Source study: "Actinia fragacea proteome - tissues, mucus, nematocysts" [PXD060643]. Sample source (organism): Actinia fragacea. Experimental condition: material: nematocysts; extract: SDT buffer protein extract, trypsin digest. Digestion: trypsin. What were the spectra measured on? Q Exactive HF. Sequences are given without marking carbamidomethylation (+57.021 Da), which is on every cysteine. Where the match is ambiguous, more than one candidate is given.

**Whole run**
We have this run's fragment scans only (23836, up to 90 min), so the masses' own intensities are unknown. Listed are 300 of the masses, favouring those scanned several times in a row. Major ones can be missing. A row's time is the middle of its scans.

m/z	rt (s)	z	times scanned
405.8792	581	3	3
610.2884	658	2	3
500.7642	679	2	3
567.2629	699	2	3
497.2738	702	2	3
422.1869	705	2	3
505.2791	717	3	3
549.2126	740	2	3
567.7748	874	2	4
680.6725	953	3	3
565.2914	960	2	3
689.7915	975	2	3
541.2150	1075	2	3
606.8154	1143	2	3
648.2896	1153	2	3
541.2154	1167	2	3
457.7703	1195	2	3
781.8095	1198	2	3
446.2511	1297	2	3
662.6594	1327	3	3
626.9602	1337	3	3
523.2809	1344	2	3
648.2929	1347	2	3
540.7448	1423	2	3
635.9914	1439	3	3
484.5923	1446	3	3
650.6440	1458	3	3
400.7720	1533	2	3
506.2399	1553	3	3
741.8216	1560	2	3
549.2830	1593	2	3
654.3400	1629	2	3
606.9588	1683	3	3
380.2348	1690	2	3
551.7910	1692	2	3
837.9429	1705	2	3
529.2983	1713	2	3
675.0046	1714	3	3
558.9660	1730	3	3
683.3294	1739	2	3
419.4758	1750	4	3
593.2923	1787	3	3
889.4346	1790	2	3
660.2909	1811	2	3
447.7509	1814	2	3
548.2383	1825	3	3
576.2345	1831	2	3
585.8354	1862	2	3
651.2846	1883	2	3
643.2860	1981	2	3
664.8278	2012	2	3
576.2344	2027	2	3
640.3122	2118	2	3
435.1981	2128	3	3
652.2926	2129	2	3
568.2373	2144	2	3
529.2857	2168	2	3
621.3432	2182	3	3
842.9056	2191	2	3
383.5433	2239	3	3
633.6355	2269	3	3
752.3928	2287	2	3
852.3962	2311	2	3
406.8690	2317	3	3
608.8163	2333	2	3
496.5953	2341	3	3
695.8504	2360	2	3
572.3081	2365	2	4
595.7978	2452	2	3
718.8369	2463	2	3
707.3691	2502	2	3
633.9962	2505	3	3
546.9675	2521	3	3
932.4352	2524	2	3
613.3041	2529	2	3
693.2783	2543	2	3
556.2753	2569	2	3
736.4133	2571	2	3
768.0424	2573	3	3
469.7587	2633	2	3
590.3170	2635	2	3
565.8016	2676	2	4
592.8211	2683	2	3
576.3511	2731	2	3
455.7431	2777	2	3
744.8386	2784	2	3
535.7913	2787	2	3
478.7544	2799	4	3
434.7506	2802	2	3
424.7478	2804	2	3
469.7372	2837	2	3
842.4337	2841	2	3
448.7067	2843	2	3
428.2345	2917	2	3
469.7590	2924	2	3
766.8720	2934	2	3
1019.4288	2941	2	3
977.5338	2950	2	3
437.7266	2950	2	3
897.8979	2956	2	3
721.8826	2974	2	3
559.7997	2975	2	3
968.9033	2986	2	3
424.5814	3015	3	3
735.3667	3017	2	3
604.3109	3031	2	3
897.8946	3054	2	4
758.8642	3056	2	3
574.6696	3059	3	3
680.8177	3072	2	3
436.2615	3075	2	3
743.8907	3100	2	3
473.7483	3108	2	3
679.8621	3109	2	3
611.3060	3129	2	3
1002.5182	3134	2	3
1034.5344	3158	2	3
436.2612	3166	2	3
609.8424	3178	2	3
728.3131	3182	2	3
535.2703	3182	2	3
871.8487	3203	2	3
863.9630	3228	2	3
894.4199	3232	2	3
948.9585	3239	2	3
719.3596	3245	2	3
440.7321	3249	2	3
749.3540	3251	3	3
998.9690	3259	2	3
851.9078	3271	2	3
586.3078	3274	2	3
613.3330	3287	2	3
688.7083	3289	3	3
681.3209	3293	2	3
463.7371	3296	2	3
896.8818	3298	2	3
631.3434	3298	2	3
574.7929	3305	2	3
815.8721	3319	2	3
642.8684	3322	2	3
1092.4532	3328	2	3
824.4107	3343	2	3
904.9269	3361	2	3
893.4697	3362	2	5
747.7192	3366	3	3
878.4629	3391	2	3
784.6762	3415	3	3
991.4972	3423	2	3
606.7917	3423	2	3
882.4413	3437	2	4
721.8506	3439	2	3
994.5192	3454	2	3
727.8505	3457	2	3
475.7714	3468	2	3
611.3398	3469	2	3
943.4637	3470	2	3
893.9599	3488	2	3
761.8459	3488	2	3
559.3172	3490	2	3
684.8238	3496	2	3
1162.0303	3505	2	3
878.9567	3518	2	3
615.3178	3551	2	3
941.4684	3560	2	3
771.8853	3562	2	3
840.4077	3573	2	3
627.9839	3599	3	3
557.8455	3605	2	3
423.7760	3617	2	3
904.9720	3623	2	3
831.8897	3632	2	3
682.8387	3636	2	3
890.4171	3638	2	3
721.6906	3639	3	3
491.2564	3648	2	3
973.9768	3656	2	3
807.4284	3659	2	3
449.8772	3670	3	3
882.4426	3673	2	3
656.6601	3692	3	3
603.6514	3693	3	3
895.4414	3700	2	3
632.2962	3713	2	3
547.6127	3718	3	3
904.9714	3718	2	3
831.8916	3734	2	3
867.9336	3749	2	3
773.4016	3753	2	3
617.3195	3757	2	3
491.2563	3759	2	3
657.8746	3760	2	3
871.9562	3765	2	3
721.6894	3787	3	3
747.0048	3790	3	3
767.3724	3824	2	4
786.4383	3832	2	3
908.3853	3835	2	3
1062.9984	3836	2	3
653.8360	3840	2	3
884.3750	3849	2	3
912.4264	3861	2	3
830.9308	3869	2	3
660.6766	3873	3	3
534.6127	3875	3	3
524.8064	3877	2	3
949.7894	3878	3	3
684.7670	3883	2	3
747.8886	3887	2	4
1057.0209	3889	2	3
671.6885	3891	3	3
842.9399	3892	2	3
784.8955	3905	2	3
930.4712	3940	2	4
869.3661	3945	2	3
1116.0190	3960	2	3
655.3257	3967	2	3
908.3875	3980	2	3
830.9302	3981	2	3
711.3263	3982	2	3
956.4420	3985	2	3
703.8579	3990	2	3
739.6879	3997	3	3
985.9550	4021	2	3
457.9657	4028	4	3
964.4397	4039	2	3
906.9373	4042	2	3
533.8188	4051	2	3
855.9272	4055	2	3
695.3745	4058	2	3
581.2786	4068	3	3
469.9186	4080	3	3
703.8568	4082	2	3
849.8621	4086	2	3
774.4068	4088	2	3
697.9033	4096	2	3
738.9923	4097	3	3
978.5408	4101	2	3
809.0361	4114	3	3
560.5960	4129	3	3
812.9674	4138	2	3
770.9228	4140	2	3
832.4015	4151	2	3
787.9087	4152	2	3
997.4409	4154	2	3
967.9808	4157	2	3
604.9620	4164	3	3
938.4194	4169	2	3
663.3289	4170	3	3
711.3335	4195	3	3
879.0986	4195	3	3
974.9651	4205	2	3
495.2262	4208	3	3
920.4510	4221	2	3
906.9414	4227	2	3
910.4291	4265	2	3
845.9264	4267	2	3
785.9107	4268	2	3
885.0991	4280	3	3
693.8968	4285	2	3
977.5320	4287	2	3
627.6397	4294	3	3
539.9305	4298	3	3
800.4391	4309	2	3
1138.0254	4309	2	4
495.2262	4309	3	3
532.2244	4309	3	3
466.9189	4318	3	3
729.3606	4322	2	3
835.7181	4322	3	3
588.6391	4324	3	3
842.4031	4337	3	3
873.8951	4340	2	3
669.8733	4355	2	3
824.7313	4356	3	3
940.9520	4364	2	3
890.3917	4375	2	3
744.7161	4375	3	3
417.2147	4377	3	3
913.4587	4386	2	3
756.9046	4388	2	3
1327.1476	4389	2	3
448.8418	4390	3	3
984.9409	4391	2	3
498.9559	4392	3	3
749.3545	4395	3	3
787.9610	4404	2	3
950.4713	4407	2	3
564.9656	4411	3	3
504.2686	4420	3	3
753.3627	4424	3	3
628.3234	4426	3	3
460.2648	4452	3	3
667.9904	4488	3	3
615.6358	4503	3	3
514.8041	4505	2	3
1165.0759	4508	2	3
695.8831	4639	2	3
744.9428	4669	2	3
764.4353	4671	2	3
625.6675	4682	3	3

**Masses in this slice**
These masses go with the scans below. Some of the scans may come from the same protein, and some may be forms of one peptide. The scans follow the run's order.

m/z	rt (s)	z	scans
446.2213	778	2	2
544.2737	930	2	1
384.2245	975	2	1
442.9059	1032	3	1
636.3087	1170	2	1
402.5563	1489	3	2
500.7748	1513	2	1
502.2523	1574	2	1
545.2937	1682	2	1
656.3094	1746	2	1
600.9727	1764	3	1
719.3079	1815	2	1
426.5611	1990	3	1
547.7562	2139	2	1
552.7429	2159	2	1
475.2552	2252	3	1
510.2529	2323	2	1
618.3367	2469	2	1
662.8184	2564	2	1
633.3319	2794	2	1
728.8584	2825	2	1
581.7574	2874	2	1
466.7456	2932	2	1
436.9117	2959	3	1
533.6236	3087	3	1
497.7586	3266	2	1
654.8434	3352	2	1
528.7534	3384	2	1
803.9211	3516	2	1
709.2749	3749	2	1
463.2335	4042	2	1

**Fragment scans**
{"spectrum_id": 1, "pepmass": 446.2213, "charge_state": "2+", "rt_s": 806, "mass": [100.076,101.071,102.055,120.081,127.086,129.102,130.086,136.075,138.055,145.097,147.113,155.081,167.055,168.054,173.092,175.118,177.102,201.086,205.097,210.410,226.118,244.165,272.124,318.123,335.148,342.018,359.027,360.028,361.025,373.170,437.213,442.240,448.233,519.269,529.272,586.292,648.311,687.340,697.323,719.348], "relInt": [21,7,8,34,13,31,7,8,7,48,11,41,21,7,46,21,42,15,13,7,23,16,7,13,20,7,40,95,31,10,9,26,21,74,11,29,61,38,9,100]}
Fragment assignments: 175.118 is y1, 335.148 is y2, 448.233 is y3, 519.269 is y4, 648.311 is y5, 719.348 is y6, 173.092 is b2, 373.170 is b4, 318.123 is y2-17, 155.081 is b2-18, 226.118 is b3-18, 145.097 is a2, 437.213 is parent-18^2+, 201.086 is internal AE, 272.124 is internal AEA, 102.055 is immonium E
Peptide candidates:
- ATAEAICR | very high, 99%

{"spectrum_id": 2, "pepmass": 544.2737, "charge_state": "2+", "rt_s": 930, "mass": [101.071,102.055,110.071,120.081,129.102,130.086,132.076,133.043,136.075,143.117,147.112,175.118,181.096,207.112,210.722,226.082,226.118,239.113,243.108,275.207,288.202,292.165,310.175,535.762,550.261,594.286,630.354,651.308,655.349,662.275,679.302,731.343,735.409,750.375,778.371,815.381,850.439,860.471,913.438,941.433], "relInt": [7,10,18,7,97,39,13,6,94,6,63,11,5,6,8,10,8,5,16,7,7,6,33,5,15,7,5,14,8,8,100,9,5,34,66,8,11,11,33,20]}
Fragment assignments: 147.112 is y1, 594.286 is y5, 731.343 is y6, 243.108 is b2, 129.102 is y1-18, 130.086 is y1-17, 226.082 is b2-17, 101.071 is immonium Q, 110.071 is immonium H, 120.081 is immonium F
Peptide candidates:
- NQIHADFNK picked at isotope +1 | high, 95%

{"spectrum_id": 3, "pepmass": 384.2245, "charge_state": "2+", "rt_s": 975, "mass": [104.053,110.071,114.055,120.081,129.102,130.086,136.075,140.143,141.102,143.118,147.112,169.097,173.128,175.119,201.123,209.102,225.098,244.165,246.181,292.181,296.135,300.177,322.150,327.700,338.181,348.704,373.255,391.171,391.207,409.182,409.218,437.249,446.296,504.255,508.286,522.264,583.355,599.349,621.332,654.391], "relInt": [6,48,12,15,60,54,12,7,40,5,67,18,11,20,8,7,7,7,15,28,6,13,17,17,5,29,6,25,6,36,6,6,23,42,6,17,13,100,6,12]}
Fragment assignments: 175.119 is y1, 373.255 is y3, 599.349 is y5, 300.177 is y5^2+, 348.704 is y6^2+, 169.097 is b2, 141.102 is a2
Peptide candidates:
- APPEVVR | high, 90%

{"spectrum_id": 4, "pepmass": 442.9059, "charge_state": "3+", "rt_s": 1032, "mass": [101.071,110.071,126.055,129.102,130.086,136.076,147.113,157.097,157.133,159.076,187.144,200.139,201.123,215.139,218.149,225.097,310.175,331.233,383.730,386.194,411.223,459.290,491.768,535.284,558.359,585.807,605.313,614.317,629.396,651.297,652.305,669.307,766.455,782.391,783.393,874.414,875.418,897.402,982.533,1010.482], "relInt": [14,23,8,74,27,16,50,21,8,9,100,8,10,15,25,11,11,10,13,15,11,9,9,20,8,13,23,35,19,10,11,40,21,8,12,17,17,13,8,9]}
Fragment assignments: 147.113 is y1, 218.149 is y2, 331.233 is y3, 459.290 is y4, 558.359 is y5, 629.396 is y6, 766.455 is y7, 383.730 is y7^2+, 982.533 is y9, 491.768 is y9^2+, 535.284 is y10^2+, 585.807 is y11^2+, 614.317 is y12^2+, 157.097 is b2, 130.086 is y1-17, 200.139 is y2-18, 201.123 is y2-17, 605.313 is y12-18^2+, 129.102 is a2, 159.076 is internal GT, 101.071 is immonium Q, 110.071 is immonium H
Peptide candidates:
- VGTSSEHAVQLAK | very high, 99%

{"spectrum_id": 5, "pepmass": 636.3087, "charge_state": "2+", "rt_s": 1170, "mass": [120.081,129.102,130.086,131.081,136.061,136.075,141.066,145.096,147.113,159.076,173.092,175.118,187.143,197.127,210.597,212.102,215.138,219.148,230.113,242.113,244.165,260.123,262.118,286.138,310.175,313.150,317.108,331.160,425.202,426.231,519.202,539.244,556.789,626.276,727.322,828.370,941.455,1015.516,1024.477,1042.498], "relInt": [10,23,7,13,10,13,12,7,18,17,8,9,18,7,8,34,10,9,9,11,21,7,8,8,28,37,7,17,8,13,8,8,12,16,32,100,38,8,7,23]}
Fragment assignments: 147.113 is y1, 310.175 is y2, 425.202 is y3, 539.244 is y4, 626.276 is y5, 727.322 is y6, 828.370 is y7, 941.455 is y8, 1042.498 is y9, 159.076 is b2, 230.113 is b3, 331.160 is b4, 129.102 is y1-18, 130.086 is y1-17, 141.066 is b2-18, 212.102 is b3-18, 313.150 is b4-18, 426.231 is b5-18, 131.081 is a2, 145.096 is internal AT-28, 173.092 is internal AT, 187.143 is internal TI-28, 197.127 is internal TI-18, 215.138 is internal TI, 242.113 is internal SAT-18, 260.123 is internal SAT, 317.108 is internal SND, 136.075 is immonium Y
Peptide candidates:
- ASATITTSNDYK | very high, 99%

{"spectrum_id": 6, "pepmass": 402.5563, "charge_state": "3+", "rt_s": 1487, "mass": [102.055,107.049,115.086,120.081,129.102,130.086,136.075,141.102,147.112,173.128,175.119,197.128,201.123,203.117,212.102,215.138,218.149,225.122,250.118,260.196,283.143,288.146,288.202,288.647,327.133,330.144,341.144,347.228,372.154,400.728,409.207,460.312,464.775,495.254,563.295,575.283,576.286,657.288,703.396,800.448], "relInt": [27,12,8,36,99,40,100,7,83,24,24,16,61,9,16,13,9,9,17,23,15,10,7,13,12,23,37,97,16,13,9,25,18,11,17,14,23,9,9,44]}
Fragment assignments: 147.112 is y1, 260.196 is y2, 347.228 is y3, 460.312 is y4, 703.396 is y6, 800.448 is y7, 400.728 is y7^2+, 464.775 is y8^2+, 129.102 is y1-18, 130.086 is y1-17, 250.118 is a2, 173.128 is internal IS-28, 201.123 is internal IS, 212.102 is internal PN, 341.144 is internal PNE, 102.055 is immonium E, 136.075 is immonium Y
Peptide candidates:
- NYKPNEISLK | very high, 99%

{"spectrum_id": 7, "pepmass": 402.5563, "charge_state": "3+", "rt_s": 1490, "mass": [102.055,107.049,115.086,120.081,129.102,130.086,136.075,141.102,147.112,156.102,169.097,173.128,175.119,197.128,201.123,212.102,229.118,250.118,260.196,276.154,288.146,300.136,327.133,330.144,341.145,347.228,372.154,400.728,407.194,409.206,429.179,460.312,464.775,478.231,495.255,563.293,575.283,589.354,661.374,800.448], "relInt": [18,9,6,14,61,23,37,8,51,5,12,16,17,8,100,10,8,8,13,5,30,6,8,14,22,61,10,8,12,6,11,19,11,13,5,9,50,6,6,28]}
Same precursor as scan 6 and at about the same time. Recurring here: scan 6's y1, y2, y3, y4, y7, y7^2+ and y8^2+.
Fragment assignments: 147.112 is y1, 260.196 is y2, 347.228 is y3, 460.312 is y4, 589.354 is y5, 800.448 is y7, 400.728 is y7^2+, 464.775 is y8^2+, 129.102 is y1-18, 130.086 is y1-17, 250.118 is a2, 341.145 is internal PNE, 102.055 is immonium E, 136.075 is immonium Y
Peptide candidates:
- NYKPNEISLK | very high, 99%

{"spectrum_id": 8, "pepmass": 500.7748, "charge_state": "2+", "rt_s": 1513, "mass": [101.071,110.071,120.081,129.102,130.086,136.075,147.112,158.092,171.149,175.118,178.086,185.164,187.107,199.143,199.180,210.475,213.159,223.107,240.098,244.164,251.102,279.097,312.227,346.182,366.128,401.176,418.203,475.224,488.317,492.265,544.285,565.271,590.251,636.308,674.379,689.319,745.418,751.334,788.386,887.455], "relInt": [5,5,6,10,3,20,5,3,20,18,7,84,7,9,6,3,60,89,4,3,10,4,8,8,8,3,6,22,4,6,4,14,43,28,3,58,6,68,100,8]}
Fragment assignments: 175.118 is y1, 346.182 is y3, 475.224 is y4, 590.251 is y5, 689.319 is y6, 788.386 is y7, 887.455 is y8, 213.159 is b2, 312.227 is b3, 158.092 is y1-17, 185.164 is a2, 171.149 is internal VV-28, 199.143 is internal VV
Peptide candidates:
- LVVVDENGR | very high, 99%

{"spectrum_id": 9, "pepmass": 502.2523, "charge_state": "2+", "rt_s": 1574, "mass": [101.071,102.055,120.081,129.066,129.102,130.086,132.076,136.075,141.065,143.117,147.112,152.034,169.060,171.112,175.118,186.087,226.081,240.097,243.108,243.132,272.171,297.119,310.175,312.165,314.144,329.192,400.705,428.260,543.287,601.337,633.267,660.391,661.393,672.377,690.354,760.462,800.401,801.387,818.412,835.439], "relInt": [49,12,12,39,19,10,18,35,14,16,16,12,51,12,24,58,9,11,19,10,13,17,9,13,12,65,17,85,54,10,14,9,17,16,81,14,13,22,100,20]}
Fragment assignments: 175.118 is y1, 272.171 is y2, 329.192 is y3, 428.260 is y4, 543.287 is y5, 690.354 is y6, 818.412 is y7, 186.087 is b2, 314.144 is b3, 312.165 is y3-17, 800.401 is y7-18, 801.387 is y7-17, 400.705 is y7-18^2+, 169.060 is b2-17, 297.119 is b3-17, 101.071 is immonium Q, 120.081 is immonium F
Peptide candidates:
- GQQFDVGPR | very high, 99%

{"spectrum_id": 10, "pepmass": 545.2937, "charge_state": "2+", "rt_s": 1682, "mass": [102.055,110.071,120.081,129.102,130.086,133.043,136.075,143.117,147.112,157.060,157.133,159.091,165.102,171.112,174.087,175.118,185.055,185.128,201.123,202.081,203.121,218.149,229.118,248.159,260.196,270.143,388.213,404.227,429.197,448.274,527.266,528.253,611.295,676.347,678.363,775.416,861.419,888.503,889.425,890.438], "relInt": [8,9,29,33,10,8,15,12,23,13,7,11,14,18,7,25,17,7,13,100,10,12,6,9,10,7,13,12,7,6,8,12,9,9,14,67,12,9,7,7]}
Fragment assignments: 147.112 is y1, 448.274 is y4, 678.363 is y6, 775.416 is y7, 388.213 is y7^2+, 888.503 is y8, 202.081 is b2, 129.102 is y1-18, 130.086 is y1-17, 185.055 is b2-17, 174.087 is a2, 201.123 is internal LS, 429.197 is internal PTET, 102.055 is immonium E
Peptide candidates:
- SNLPTETLSK | very high, 98%

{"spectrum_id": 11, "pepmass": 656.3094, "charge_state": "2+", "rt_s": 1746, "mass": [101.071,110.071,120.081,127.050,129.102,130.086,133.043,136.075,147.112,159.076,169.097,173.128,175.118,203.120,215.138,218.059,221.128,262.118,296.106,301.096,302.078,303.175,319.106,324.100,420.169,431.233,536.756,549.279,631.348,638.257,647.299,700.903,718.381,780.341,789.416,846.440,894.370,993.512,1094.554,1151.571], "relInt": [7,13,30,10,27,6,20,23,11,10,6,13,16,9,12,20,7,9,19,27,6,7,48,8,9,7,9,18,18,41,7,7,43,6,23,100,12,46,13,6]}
Fragment assignments: 175.118 is y1, 303.175 is y2, 431.233 is y3, 631.348 is y5, 718.381 is y6, 789.416 is y7, 846.440 is y8, 993.512 is y9, 1094.554 is y10, 1151.571 is y11, 218.059 is b2, 319.106 is b3, 301.096 is b3-18, 133.043 is a1, 647.299 is parent-18^2+, 159.076 is internal GT, 101.071 is immonium Q, 120.081 is immonium F
Peptide candidates:
- CGTFGASSLQQR | very high, 99%

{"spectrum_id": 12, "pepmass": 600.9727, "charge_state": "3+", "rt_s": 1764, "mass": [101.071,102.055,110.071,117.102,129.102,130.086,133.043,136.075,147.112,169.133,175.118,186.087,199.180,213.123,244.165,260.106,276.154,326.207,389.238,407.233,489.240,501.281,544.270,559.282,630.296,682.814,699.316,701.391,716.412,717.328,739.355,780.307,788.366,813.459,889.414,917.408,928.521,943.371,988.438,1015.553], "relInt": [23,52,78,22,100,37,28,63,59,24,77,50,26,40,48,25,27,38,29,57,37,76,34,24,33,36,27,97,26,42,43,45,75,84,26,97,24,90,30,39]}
Fragment assignments: nothing assigned
Peptide candidates: none found

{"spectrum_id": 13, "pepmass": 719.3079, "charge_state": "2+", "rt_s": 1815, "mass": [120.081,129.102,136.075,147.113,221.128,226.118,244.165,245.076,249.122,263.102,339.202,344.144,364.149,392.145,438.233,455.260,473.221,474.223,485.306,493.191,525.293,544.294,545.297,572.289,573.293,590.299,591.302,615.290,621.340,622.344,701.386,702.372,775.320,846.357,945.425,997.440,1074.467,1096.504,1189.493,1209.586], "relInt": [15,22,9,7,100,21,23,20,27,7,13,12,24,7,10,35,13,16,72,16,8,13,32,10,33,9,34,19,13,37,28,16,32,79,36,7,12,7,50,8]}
Fragment assignments: 147.113 is y1, 244.165 is y2, 455.260 is y4, 615.290 is y5, 775.320 is y6, 846.357 is y7, 945.425 is y8, 473.221 is y8^2+, 1074.467 is y9, 1189.493 is y10, 249.122 is b2, 364.149 is b3, 493.191 is b4, 129.102 is y1-18, 438.233 is y4-17, 221.128 is a2, 245.076 is internal N[Deamidated]E, 263.102 is internal FN[Deamidated], 344.144 is internal N[Deamidated]EV, 392.145 is internal FN[Deamidated]E, 120.081 is immonium F
Peptide candidates:
- TFN[Deamidated]EVACCPNPK | very high, 99%

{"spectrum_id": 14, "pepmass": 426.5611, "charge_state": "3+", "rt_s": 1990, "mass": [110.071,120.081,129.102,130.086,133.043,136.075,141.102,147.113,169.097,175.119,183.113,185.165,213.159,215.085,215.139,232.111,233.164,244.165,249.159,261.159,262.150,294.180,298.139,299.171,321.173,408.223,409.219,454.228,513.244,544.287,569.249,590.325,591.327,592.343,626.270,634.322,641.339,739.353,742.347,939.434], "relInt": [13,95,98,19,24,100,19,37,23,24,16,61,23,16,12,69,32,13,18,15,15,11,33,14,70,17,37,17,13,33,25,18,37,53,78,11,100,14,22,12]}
Fragment assignments: 175.119 is y1, 262.150 is y2, 409.219 is y3, 569.249 is y4, 626.270 is y5, 739.353 is y6, 939.434 is y8, 261.159 is b5-18^2+, 298.139 is internal PAE, 120.081 is immonium F, 133.043 is immonium C(cam)
Peptide candidates:
- LKPAEIGCFSR | very high, 99%

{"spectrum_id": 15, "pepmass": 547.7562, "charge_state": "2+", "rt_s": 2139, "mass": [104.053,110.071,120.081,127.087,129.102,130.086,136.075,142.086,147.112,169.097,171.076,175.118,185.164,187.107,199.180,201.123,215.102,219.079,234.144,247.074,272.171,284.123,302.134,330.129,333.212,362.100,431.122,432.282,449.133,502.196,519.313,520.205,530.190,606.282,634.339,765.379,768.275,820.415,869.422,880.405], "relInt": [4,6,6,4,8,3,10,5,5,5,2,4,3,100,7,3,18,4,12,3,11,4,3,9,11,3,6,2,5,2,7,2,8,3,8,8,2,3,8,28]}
Fragment assignments: 147.112 is y1, 234.144 is y2, 333.212 is y3, 432.282 is y4, 519.313 is y5, 634.339 is y6, 765.379 is y7, 880.405 is y8, 215.102 is b2, 330.129 is b3, 129.102 is y1-18, 130.086 is y1-17, 187.107 is a2, 302.134 is a3, 219.079 is internal DM-28, 247.074 is internal DM, 362.100 is internal DMD, 449.133 is internal DMDS, 104.053 is immonium M
Peptide candidates:
- DVDMDSVVSK | very high, 99%

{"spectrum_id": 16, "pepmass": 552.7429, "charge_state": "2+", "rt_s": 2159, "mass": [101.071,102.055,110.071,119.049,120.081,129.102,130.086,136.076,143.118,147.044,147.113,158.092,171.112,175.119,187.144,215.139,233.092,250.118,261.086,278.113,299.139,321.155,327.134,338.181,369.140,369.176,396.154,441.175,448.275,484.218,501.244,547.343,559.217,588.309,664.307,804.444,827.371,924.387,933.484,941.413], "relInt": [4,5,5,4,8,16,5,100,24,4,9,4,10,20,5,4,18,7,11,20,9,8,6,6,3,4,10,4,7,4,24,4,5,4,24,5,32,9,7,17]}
Fragment assignments: 175.119 is y1, 338.181 is y2, 501.244 is y3, 664.307 is y4, 827.371 is y5, 941.413 is y6, 278.113 is b2, 441.175 is b3, 158.092 is y1-17, 321.155 is y2-17, 484.218 is y3-17, 924.387 is y6-17, 261.086 is b2-17, 250.118 is a2, 299.139 is internal YY-28, 327.134 is internal YY, 136.076 is immonium Y
Peptide candidates:
- YNYYYYR | very high, 99%
Looks chimeric with: GLEEQVSTLK, 2+, precursor 552.30. Ions: 147.113 is y1, 171.112 is b2, 448.275 is y4, 547.343 is y5, 804.444 is y7, 933.484 is y8

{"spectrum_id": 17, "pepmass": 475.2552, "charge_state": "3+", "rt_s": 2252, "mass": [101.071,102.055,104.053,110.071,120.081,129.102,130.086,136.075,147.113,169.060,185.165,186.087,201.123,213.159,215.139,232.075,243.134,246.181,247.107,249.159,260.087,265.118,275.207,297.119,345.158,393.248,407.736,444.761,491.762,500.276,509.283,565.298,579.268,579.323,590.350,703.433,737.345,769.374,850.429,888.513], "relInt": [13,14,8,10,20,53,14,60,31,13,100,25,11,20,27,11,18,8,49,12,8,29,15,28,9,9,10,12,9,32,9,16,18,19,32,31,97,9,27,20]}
Fragment assignments: nothing assigned
Peptide candidates: no confident match

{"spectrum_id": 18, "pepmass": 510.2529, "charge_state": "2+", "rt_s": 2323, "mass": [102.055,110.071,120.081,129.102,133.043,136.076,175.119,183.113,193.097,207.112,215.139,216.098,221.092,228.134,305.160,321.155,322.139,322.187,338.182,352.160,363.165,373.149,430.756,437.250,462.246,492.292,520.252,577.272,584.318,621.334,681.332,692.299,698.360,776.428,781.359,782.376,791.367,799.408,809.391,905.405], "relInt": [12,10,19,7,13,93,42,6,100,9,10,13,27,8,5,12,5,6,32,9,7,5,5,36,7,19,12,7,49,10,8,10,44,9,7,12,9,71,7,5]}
Fragment assignments: 175.119 is y1, 338.182 is y2, 437.250 is y3, 584.318 is y4, 698.360 is y5, 799.408 is y6, 221.092 is b2, 322.139 is b3, 321.155 is y2-17, 681.332 is y5-17, 782.376 is y6-17, 193.097 is a2, 216.098 is internal TN, 363.165 is internal TNF, 120.081 is immonium F, 136.076 is immonium Y
Peptide candidates:
- GYTNFVYR | very high, 99%

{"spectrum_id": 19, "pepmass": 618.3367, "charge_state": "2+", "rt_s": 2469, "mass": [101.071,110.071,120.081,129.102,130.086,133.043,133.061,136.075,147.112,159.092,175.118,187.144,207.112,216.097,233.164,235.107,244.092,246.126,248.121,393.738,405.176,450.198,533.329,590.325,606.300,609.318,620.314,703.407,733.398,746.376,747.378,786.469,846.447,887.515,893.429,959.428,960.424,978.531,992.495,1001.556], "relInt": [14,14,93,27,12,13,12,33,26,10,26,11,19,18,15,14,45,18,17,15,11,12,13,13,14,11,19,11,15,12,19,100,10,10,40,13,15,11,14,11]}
Fragment assignments: 147.112 is y1, 533.329 is y5, 786.469 is y8, 393.738 is y8^2+, 887.515 is y9, 1001.556 is y10, 235.107 is b2, 450.198 is b4, 129.102 is y1-18, 130.086 is y1-17, 207.112 is a2, 216.097 is internal NT, 120.081 is immonium F
Peptide candidates:
- FSNTPGVSLSVK | high, 90%

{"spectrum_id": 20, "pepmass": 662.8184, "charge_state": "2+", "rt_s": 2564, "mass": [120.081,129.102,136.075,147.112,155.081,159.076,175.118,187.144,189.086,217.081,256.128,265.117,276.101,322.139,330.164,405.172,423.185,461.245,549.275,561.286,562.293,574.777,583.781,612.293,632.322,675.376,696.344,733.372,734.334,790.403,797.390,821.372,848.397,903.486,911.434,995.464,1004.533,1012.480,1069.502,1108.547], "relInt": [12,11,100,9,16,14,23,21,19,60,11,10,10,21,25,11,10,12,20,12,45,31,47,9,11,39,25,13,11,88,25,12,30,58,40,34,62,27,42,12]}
Fragment assignments: 175.118 is y1, 549.275 is y4, 696.344 is y5, 797.390 is y6, 911.434 is y7, 1012.480 is y8, 1069.502 is y9, 583.781 is y10^2+, 612.293 is y11^2+, 159.076 is b2, 256.128 is b3, 574.777 is y10-18^2+, 120.081 is immonium F
Peptide candidates:
- TGPGTNTFSWTR | very high, 99%
Looks chimeric with: TGYTLDITTGQR, 2+, precursor 663.34. Ions: 322.139 is b3, 423.185 is b4, 461.245 is y4, 562.293 is y5, 675.376 is y6, 790.403 is y7, 903.486 is y8, 1004.533 is y9

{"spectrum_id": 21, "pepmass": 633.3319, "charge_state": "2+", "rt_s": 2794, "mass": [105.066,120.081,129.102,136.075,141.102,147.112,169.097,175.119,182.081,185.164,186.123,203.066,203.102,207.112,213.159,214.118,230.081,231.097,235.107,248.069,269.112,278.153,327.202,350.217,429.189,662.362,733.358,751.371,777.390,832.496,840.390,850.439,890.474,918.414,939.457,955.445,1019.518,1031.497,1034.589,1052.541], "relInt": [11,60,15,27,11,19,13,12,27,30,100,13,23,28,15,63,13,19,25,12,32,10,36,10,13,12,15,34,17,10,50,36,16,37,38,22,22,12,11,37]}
Fragment assignments: 147.112 is y1, 278.153 is y2, 840.390 is y7, 939.457 is y8, 1052.541 is y9, 214.118 is b2, 327.202 is b3, 129.102 is y1-18, 186.123 is a2, 136.075 is immonium Y
Peptide candidates:
- NVLVGENYVMK | very high, 99%

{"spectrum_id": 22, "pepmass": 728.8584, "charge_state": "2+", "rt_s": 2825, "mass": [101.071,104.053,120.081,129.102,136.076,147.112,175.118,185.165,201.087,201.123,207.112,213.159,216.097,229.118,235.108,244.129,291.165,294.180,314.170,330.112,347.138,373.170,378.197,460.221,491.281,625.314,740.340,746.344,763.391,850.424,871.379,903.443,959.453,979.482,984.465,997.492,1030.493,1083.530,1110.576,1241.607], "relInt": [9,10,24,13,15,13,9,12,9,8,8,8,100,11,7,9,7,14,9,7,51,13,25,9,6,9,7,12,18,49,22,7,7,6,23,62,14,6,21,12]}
Fragment assignments: 147.112 is y1, 291.165 is y3, 378.197 is y4, 491.281 is y5, 763.391 is y8, 850.424 is y9, 997.492 is y10, 1110.576 is y11, 1241.607 is y12, 216.097 is b2, 347.138 is b3, 460.221 is b4, 129.102 is y1-18, 979.482 is y10-18, 330.112 is b3-17, 201.123 is internal IS, 207.112 is internal FS-28, 235.108 is internal FS, 104.053 is immonium M, 120.081 is immonium F
Peptide candidates:
- TNMLFSGTNISSGK | very high, 99%

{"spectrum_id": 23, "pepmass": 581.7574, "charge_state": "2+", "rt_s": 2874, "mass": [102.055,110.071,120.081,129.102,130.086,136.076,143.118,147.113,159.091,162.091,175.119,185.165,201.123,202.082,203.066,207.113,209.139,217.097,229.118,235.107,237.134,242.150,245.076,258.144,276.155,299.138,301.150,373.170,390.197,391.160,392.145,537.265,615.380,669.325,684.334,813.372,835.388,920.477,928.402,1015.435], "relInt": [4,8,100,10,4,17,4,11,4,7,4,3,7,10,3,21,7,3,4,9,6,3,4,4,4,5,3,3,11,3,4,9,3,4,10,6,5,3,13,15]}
Fragment assignments: 147.113 is y1, 276.155 is y2, 390.197 is y3, 537.265 is y4, 684.334 is y5, 813.372 is y6, 928.402 is y7, 1015.435 is y8, 235.107 is b2, 129.102 is y1-18, 130.086 is y1-17, 258.144 is y2-18, 373.170 is y3-17, 217.097 is b2-18, 207.113 is a2, 203.066 is internal SD, 245.076 is internal DE, 391.160 is internal FNE, 392.145 is internal DEF, 102.055 is immonium E, 120.081 is immonium F
Peptide candidates:
- FSDEFFNEK | very high, 99%

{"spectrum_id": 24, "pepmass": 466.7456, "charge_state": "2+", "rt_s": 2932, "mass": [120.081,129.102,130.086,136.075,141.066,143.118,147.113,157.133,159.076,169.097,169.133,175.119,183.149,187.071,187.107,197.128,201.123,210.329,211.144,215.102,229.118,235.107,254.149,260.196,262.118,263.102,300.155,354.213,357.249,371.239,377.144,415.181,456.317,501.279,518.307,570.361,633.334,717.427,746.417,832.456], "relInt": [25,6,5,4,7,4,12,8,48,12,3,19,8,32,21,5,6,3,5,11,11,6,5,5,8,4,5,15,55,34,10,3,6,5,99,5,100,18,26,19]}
Fragment assignments: 175.119 is y1, 371.239 is y3, 518.307 is y4, 633.334 is y5, 746.417 is y6, 187.071 is b2, 300.155 is b3, 415.181 is b4, 354.213 is y3-17, 501.279 is y4-17, 159.076 is a2, 169.133 is internal PV-28, 197.128 is internal PV, 201.123 is internal ID-28, 229.118 is internal ID, 235.107 is internal DF-28, 263.102 is internal DF, 120.081 is immonium F
Peptide candidates:
- DAIDFPVR | very high, 99%
Looks chimeric with: VDFNVPLK, 2+, precursor 466.27. Ions: 147.113 is y1, 215.102 is b2, 260.196 is y2, 357.249 is y3, 456.317 is y4, 570.361 is y5, 717.427 is y6, 832.456 is y7

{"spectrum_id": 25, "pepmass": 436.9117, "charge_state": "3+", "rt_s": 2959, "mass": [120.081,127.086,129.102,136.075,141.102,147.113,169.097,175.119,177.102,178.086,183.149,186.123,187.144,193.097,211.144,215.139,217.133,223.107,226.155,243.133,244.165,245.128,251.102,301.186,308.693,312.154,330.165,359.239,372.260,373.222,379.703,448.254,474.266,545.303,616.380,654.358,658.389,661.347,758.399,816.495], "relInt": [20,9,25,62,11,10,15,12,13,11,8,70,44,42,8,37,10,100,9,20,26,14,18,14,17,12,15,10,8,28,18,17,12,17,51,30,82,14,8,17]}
Fragment assignments: 147.113 is y1, 244.165 is y2, 372.260 is y3, 616.380 is y5, 308.693 is y5^2+, 816.495 is y7, 251.102 is b2, 129.102 is y1-18, 226.155 is y2-18, 223.107 is a2, 312.154 is internal LES-18, 330.165 is internal LES, 373.222 is internal PFK, 120.081 is immonium F, 136.075 is immonium Y
Peptide candidates:
- SYLESLPFKPK | very high, 99%

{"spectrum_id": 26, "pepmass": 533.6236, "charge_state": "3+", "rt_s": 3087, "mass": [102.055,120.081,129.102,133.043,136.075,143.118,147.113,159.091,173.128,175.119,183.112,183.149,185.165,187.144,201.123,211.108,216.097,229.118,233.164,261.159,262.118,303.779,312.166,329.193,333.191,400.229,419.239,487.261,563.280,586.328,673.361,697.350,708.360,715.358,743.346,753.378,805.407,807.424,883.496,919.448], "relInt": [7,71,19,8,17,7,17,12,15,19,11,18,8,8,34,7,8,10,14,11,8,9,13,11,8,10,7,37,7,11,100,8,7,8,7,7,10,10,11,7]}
Fragment assignments: 175.119 is y1, 329.193 is y3, 400.229 is y4, 487.261 is y5, 586.328 is y6, 673.361 is y7, 883.496 is y9, 229.118 is b2, 715.358 is b7, 312.166 is y3-17, 211.108 is b2-18, 697.350 is b7-18, 102.055 is a1, 201.123 is a2, 216.097 is internal TN
Peptide candidates:
- EVTLGTNPISVSAPGR picked at isotope +1 | very high, 99%

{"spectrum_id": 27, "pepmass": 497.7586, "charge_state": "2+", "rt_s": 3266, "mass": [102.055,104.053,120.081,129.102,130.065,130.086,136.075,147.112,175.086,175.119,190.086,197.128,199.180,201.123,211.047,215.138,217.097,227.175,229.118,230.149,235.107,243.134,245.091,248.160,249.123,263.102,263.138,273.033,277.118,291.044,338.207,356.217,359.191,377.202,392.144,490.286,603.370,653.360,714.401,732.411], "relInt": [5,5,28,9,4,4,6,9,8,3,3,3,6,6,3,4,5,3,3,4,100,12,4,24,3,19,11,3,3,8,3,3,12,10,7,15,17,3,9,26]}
Fragment assignments: 147.112 is y1, 248.160 is y2, 377.202 is y3, 490.286 is y4, 603.370 is y5, 732.411 is y6, 263.102 is b2, 392.144 is b3, 129.102 is y1-18, 130.086 is y1-17, 230.149 is y2-18, 359.191 is y3-18, 714.401 is y6-18, 245.091 is b2-18, 235.107 is a2, 199.180 is internal LL-28, 215.138 is internal EL-28, 227.175 is internal LL, 243.134 is internal EL, 249.123 is internal FE-28, 277.118 is internal FE, 338.207 is internal ELL-18, 356.217 is internal ELL, 102.055 is immonium E, 120.081 is immonium F
Peptide candidates:
- DFELLETK | very high, 99%

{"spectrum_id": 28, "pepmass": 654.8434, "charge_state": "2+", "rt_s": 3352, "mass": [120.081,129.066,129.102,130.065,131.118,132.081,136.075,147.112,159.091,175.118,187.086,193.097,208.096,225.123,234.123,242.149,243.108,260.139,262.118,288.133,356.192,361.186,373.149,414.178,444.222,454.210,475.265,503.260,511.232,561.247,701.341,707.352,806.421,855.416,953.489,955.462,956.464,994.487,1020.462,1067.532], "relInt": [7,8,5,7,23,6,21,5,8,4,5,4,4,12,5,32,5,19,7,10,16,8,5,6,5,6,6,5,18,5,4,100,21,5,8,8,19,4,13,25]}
Fragment assignments: 147.112 is y1, 454.210 is y3, 511.232 is y4, 707.352 is y6, 806.421 is y7, 953.489 is y8, 1067.532 is y9, 242.149 is b2, 356.192 is b3, 503.260 is b4, 129.102 is y1-18, 225.123 is b2-17, 475.265 is a4, 234.123 is internal NF-28, 243.108 is internal QN, 262.118 is internal NF, 361.186 is internal NFV, 414.178 is internal PVGC, 561.247 is internal PVGCF, 120.081 is immonium F
Peptide candidates:
- LQNFVPVGCFK | very high, 99%

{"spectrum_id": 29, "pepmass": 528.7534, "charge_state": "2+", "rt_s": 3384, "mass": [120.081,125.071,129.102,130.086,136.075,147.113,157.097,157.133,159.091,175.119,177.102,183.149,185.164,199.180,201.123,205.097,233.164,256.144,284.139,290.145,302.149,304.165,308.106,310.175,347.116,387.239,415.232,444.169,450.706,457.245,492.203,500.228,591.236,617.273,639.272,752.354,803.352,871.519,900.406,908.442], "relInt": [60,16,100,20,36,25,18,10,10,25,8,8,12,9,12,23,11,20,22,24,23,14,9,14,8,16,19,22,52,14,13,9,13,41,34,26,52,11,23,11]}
Fragment assignments: 147.113 is y1, 310.175 is y2, 457.245 is y3, 617.273 is y4, 803.352 is y5, 900.406 is y6, 450.706 is y6^2+, 157.097 is b2, 130.086 is y1-17, 129.102 is a2, 256.144 is internal PW-28, 284.139 is internal PW, 308.106 is internal CF, 347.116 is internal WC, 444.169 is internal PWC, 591.236 is internal PWCF, 120.081 is immonium F, 136.075 is immonium Y, 159.091 is immonium W
Peptide candidates:
- GVPWCFYK | very high, 99%

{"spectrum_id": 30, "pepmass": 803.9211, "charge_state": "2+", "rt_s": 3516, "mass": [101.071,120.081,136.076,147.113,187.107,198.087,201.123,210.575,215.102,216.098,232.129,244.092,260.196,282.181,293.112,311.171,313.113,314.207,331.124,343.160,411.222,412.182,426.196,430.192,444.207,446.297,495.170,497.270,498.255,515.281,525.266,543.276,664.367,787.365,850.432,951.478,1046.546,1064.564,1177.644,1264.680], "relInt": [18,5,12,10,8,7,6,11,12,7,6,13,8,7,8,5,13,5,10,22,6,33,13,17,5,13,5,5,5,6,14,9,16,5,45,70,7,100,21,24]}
Fragment assignments: 147.113 is y1, 260.196 is y2, 446.297 is y4, 664.367 is y6, 850.432 is y8, 951.478 is y9, 1064.564 is y10, 1177.644 is y11, 1264.680 is y12, 215.102 is b2, 343.160 is b3, 430.192 is b4, 543.276 is b5, 1046.546 is y10-18, 412.182 is b4-18, 525.266 is b5-18, 187.107 is a2, 515.281 is a5, 198.087 is internal QS-18, 201.123 is internal SI, 216.098 is internal QS, 244.092 is internal DQ, 313.113 is internal DQS-18, 314.207 is internal SIL, 331.124 is internal DQS, 444.207 is internal DQSI, 101.071 is immonium Q
Peptide candidates:
- VDQSILTGESMSVIK | very high, 99%

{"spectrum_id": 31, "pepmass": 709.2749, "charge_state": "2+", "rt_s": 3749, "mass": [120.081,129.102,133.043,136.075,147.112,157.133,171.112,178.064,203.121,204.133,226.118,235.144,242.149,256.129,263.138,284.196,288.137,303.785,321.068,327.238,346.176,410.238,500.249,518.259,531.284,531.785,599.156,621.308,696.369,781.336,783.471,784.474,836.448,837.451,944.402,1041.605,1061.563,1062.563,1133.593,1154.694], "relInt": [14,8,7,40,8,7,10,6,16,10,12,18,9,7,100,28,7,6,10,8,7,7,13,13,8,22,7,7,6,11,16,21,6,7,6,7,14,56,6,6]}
Fragment assignments: nothing assigned
Peptide candidates: unidentified

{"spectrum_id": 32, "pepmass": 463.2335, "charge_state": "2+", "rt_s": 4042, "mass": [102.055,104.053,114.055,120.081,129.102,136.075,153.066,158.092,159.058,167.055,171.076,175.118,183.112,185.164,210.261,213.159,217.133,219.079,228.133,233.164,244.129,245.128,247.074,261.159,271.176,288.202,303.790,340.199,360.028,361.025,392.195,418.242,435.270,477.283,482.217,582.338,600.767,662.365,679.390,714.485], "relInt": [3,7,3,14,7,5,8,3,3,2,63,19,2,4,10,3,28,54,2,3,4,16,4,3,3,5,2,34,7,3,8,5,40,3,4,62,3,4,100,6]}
Fragment assignments: 175.118 is y1, 288.202 is y2, 435.270 is y3, 582.338 is y4, 679.390 is y5, 340.199 is y5^2+, 247.074 is b2, 158.092 is y1-17, 271.176 is y2-17, 418.242 is y3-17, 662.365 is y5-17, 219.079 is a2, 217.133 is internal PF-28, 233.164 is internal FI-28, 245.128 is internal PF, 261.159 is internal FI, 392.195 is internal PFF, 104.053 is immonium M, 120.081 is immonium F
Peptide candidates:
- DMPFFIR | very high, 99%

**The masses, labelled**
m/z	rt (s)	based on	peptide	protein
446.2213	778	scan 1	ATAEAICR	Calcium-transporting ATPase (A0A6P8J171)
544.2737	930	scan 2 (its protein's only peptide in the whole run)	NQIHADFNK picked at isotope +1	Uncharacterized protein LOC116305247 (A0A6P8IUJ8) (rests on one peptide)
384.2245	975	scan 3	APPEVVR	Mitogen-activated protein kinase (A0A6P8H7T1)
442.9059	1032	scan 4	VGTSSEHAVQLAK	Uncharacterized protein LOC116291913 (A0A6P8HGN3)
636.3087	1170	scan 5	ASATITTSNDYK	Metalloendopeptidase (A0A6P8H7W8)
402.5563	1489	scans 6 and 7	NYKPNEISLK	Heat shock protein beta-6-like (A0A6P8IQR8)
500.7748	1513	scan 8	LVVVDENGR	Nucleoredoxin-like protein 2 (A0A6P8IE83)
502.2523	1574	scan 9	GQQFDVGPR	Mitogen-activated protein kinase (A0A6P8H7T1)
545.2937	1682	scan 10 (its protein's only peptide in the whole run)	SNLPTETLSK	RalBP1-associated Eps domain-containing protein 1-like isoform X1 (A0A6P8ISF7) (rests on one peptide)
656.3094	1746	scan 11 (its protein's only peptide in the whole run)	CGTFGASSLQQR	Dynein axonemal assembly factor 10 (A0A6P8HPL1) (rests on one peptide)
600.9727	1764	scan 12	unknown	-
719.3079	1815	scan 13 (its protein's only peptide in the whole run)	TFN[Deamidated]EVACCPNPK	Uncharacterized protein LOC116305247 (A0A6P8IUJ8) (rests on one peptide)
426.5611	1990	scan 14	LKPAEIGCFSR	Pancreatic secretory granule membrane major glycoprotein GP2-like (A0A6P8IFQ9)
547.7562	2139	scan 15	DVDMDSVVSK	Heat shock protein beta-6-like (A0A6P8IQR8)
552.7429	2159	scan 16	YNYYYYR	Y-box-binding protein 1-like (A0A6P8IMT1)
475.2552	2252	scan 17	unknown	-
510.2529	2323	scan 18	GYTNFVYR	Pancreatic secretory granule membrane major glycoprotein GP2-like (A0A6P8IFQ9)
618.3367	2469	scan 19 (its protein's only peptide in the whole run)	FSNTPGVSLSVK	Uncharacterized protein LOC116302031 (A0A6P8IJK2) (rests on one peptide)
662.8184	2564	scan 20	TGPGTNTFSWTR	Metalloendopeptidase (A0A6P8H7W8)
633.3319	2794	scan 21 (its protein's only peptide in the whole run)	NVLVGENYVMK	receptor protein-tyrosine kinase (A0A6P8I1S7) (rests on one peptide)
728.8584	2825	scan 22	TNMLFSGTNISSGK	Calcium-transporting ATPase (A0A6P8J171)
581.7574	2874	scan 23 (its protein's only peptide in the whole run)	FSDEFFNEK	Palmitoyl-protein thioesterase 1 (A0A6P8HL07) (rests on one peptide)
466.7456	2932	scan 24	DAIDFPVR	Uncharacterized protein LOC116292216 (A0A6P8HG05)
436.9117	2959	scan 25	SYLESLPFKPK	Mitogen-activated protein kinase (A0A6P8H7T1)
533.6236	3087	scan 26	EVTLGTNPISVSAPGR picked at isotope +1	Uncharacterized protein LOC116291913 (A0A6P8HGN3)
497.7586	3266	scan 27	DFELLETK	Uncharacterized protein LOC116292216 (A0A6P8HG05)
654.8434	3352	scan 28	LQNFVPVGCFK	Pancreatic secretory granule membrane major glycoprotein GP2-like (A0A6P8IFQ9)
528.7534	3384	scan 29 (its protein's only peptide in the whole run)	GVPWCFYK	alpha-glucosidase (A0A6P8HB32) (rests on one peptide)
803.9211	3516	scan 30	VDQSILTGESMSVIK	Calcium-transporting ATPase (A0A6P8J171)
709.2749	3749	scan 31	unknown	-
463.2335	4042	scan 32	DMPFFIR	Uncharacterized protein LOC116292216 (A0A6P8HG05)

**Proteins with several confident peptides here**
- Scans 1, 22 and 30: 3 peptides of Calcium-transporting ATPase (LOC116307218, A0A6P8J171, Actinia tenebrosa). These scans cover residues 175-189, 205-218 and 633-640 of its 1007 residues.
- Scans 2 and 13: 2 peptides of Uncharacterized protein LOC116305247 (LOC116305247, A0A6P8IUJ8, Actinia tenebrosa). These scans cover residues 66-74 and 232-243 of its 307 residues.
- Scans 3, 9 and 25: 3 peptides of Mitogen-activated protein kinase (LOC116289672, A0A6P8H7T1, Actinia tenebrosa). These scans cover residues 9-24 and 262-272 of its 362 residues.
- Scans 4 and 26: 2 peptides of Uncharacterized protein LOC116291913 (LOC116291913, A0A6P8HGN3, Actinia tenebrosa). These scans cover residues 49-61 and 181-196 of its 388 residues.
- Scans 5 and 20: 2 peptides of Metalloendopeptidase (LOC116288656, A0A6P8H7W8, Actinia tenebrosa). These scans cover residues 519-530 and 837-848 of its 988 residues.
- Scans 6, 7 and 15: 2 peptides of Heat shock protein beta-6-like (LOC116303826, A0A6P8IQR8, Actinia tenebrosa). These scans cover residues 15-24 and 159-168 of its 198 residues.
- Scans 14, 18 and 28: 3 peptides of Pancreatic secretory granule membrane major glycoprotein GP2-like (LOC116300795, A0A6P8IFQ9, Actinia tenebrosa). These scans cover residues 27-37, 117-124 and 239-249 of its 255 residues.
- Scans 24, 27 and 32: 3 peptides of Uncharacterized protein LOC116292216 (LOC116292216, A0A6P8HG05, Actinia tenebrosa). These scans cover residues 64-71 and 250-264 of its 286 residues.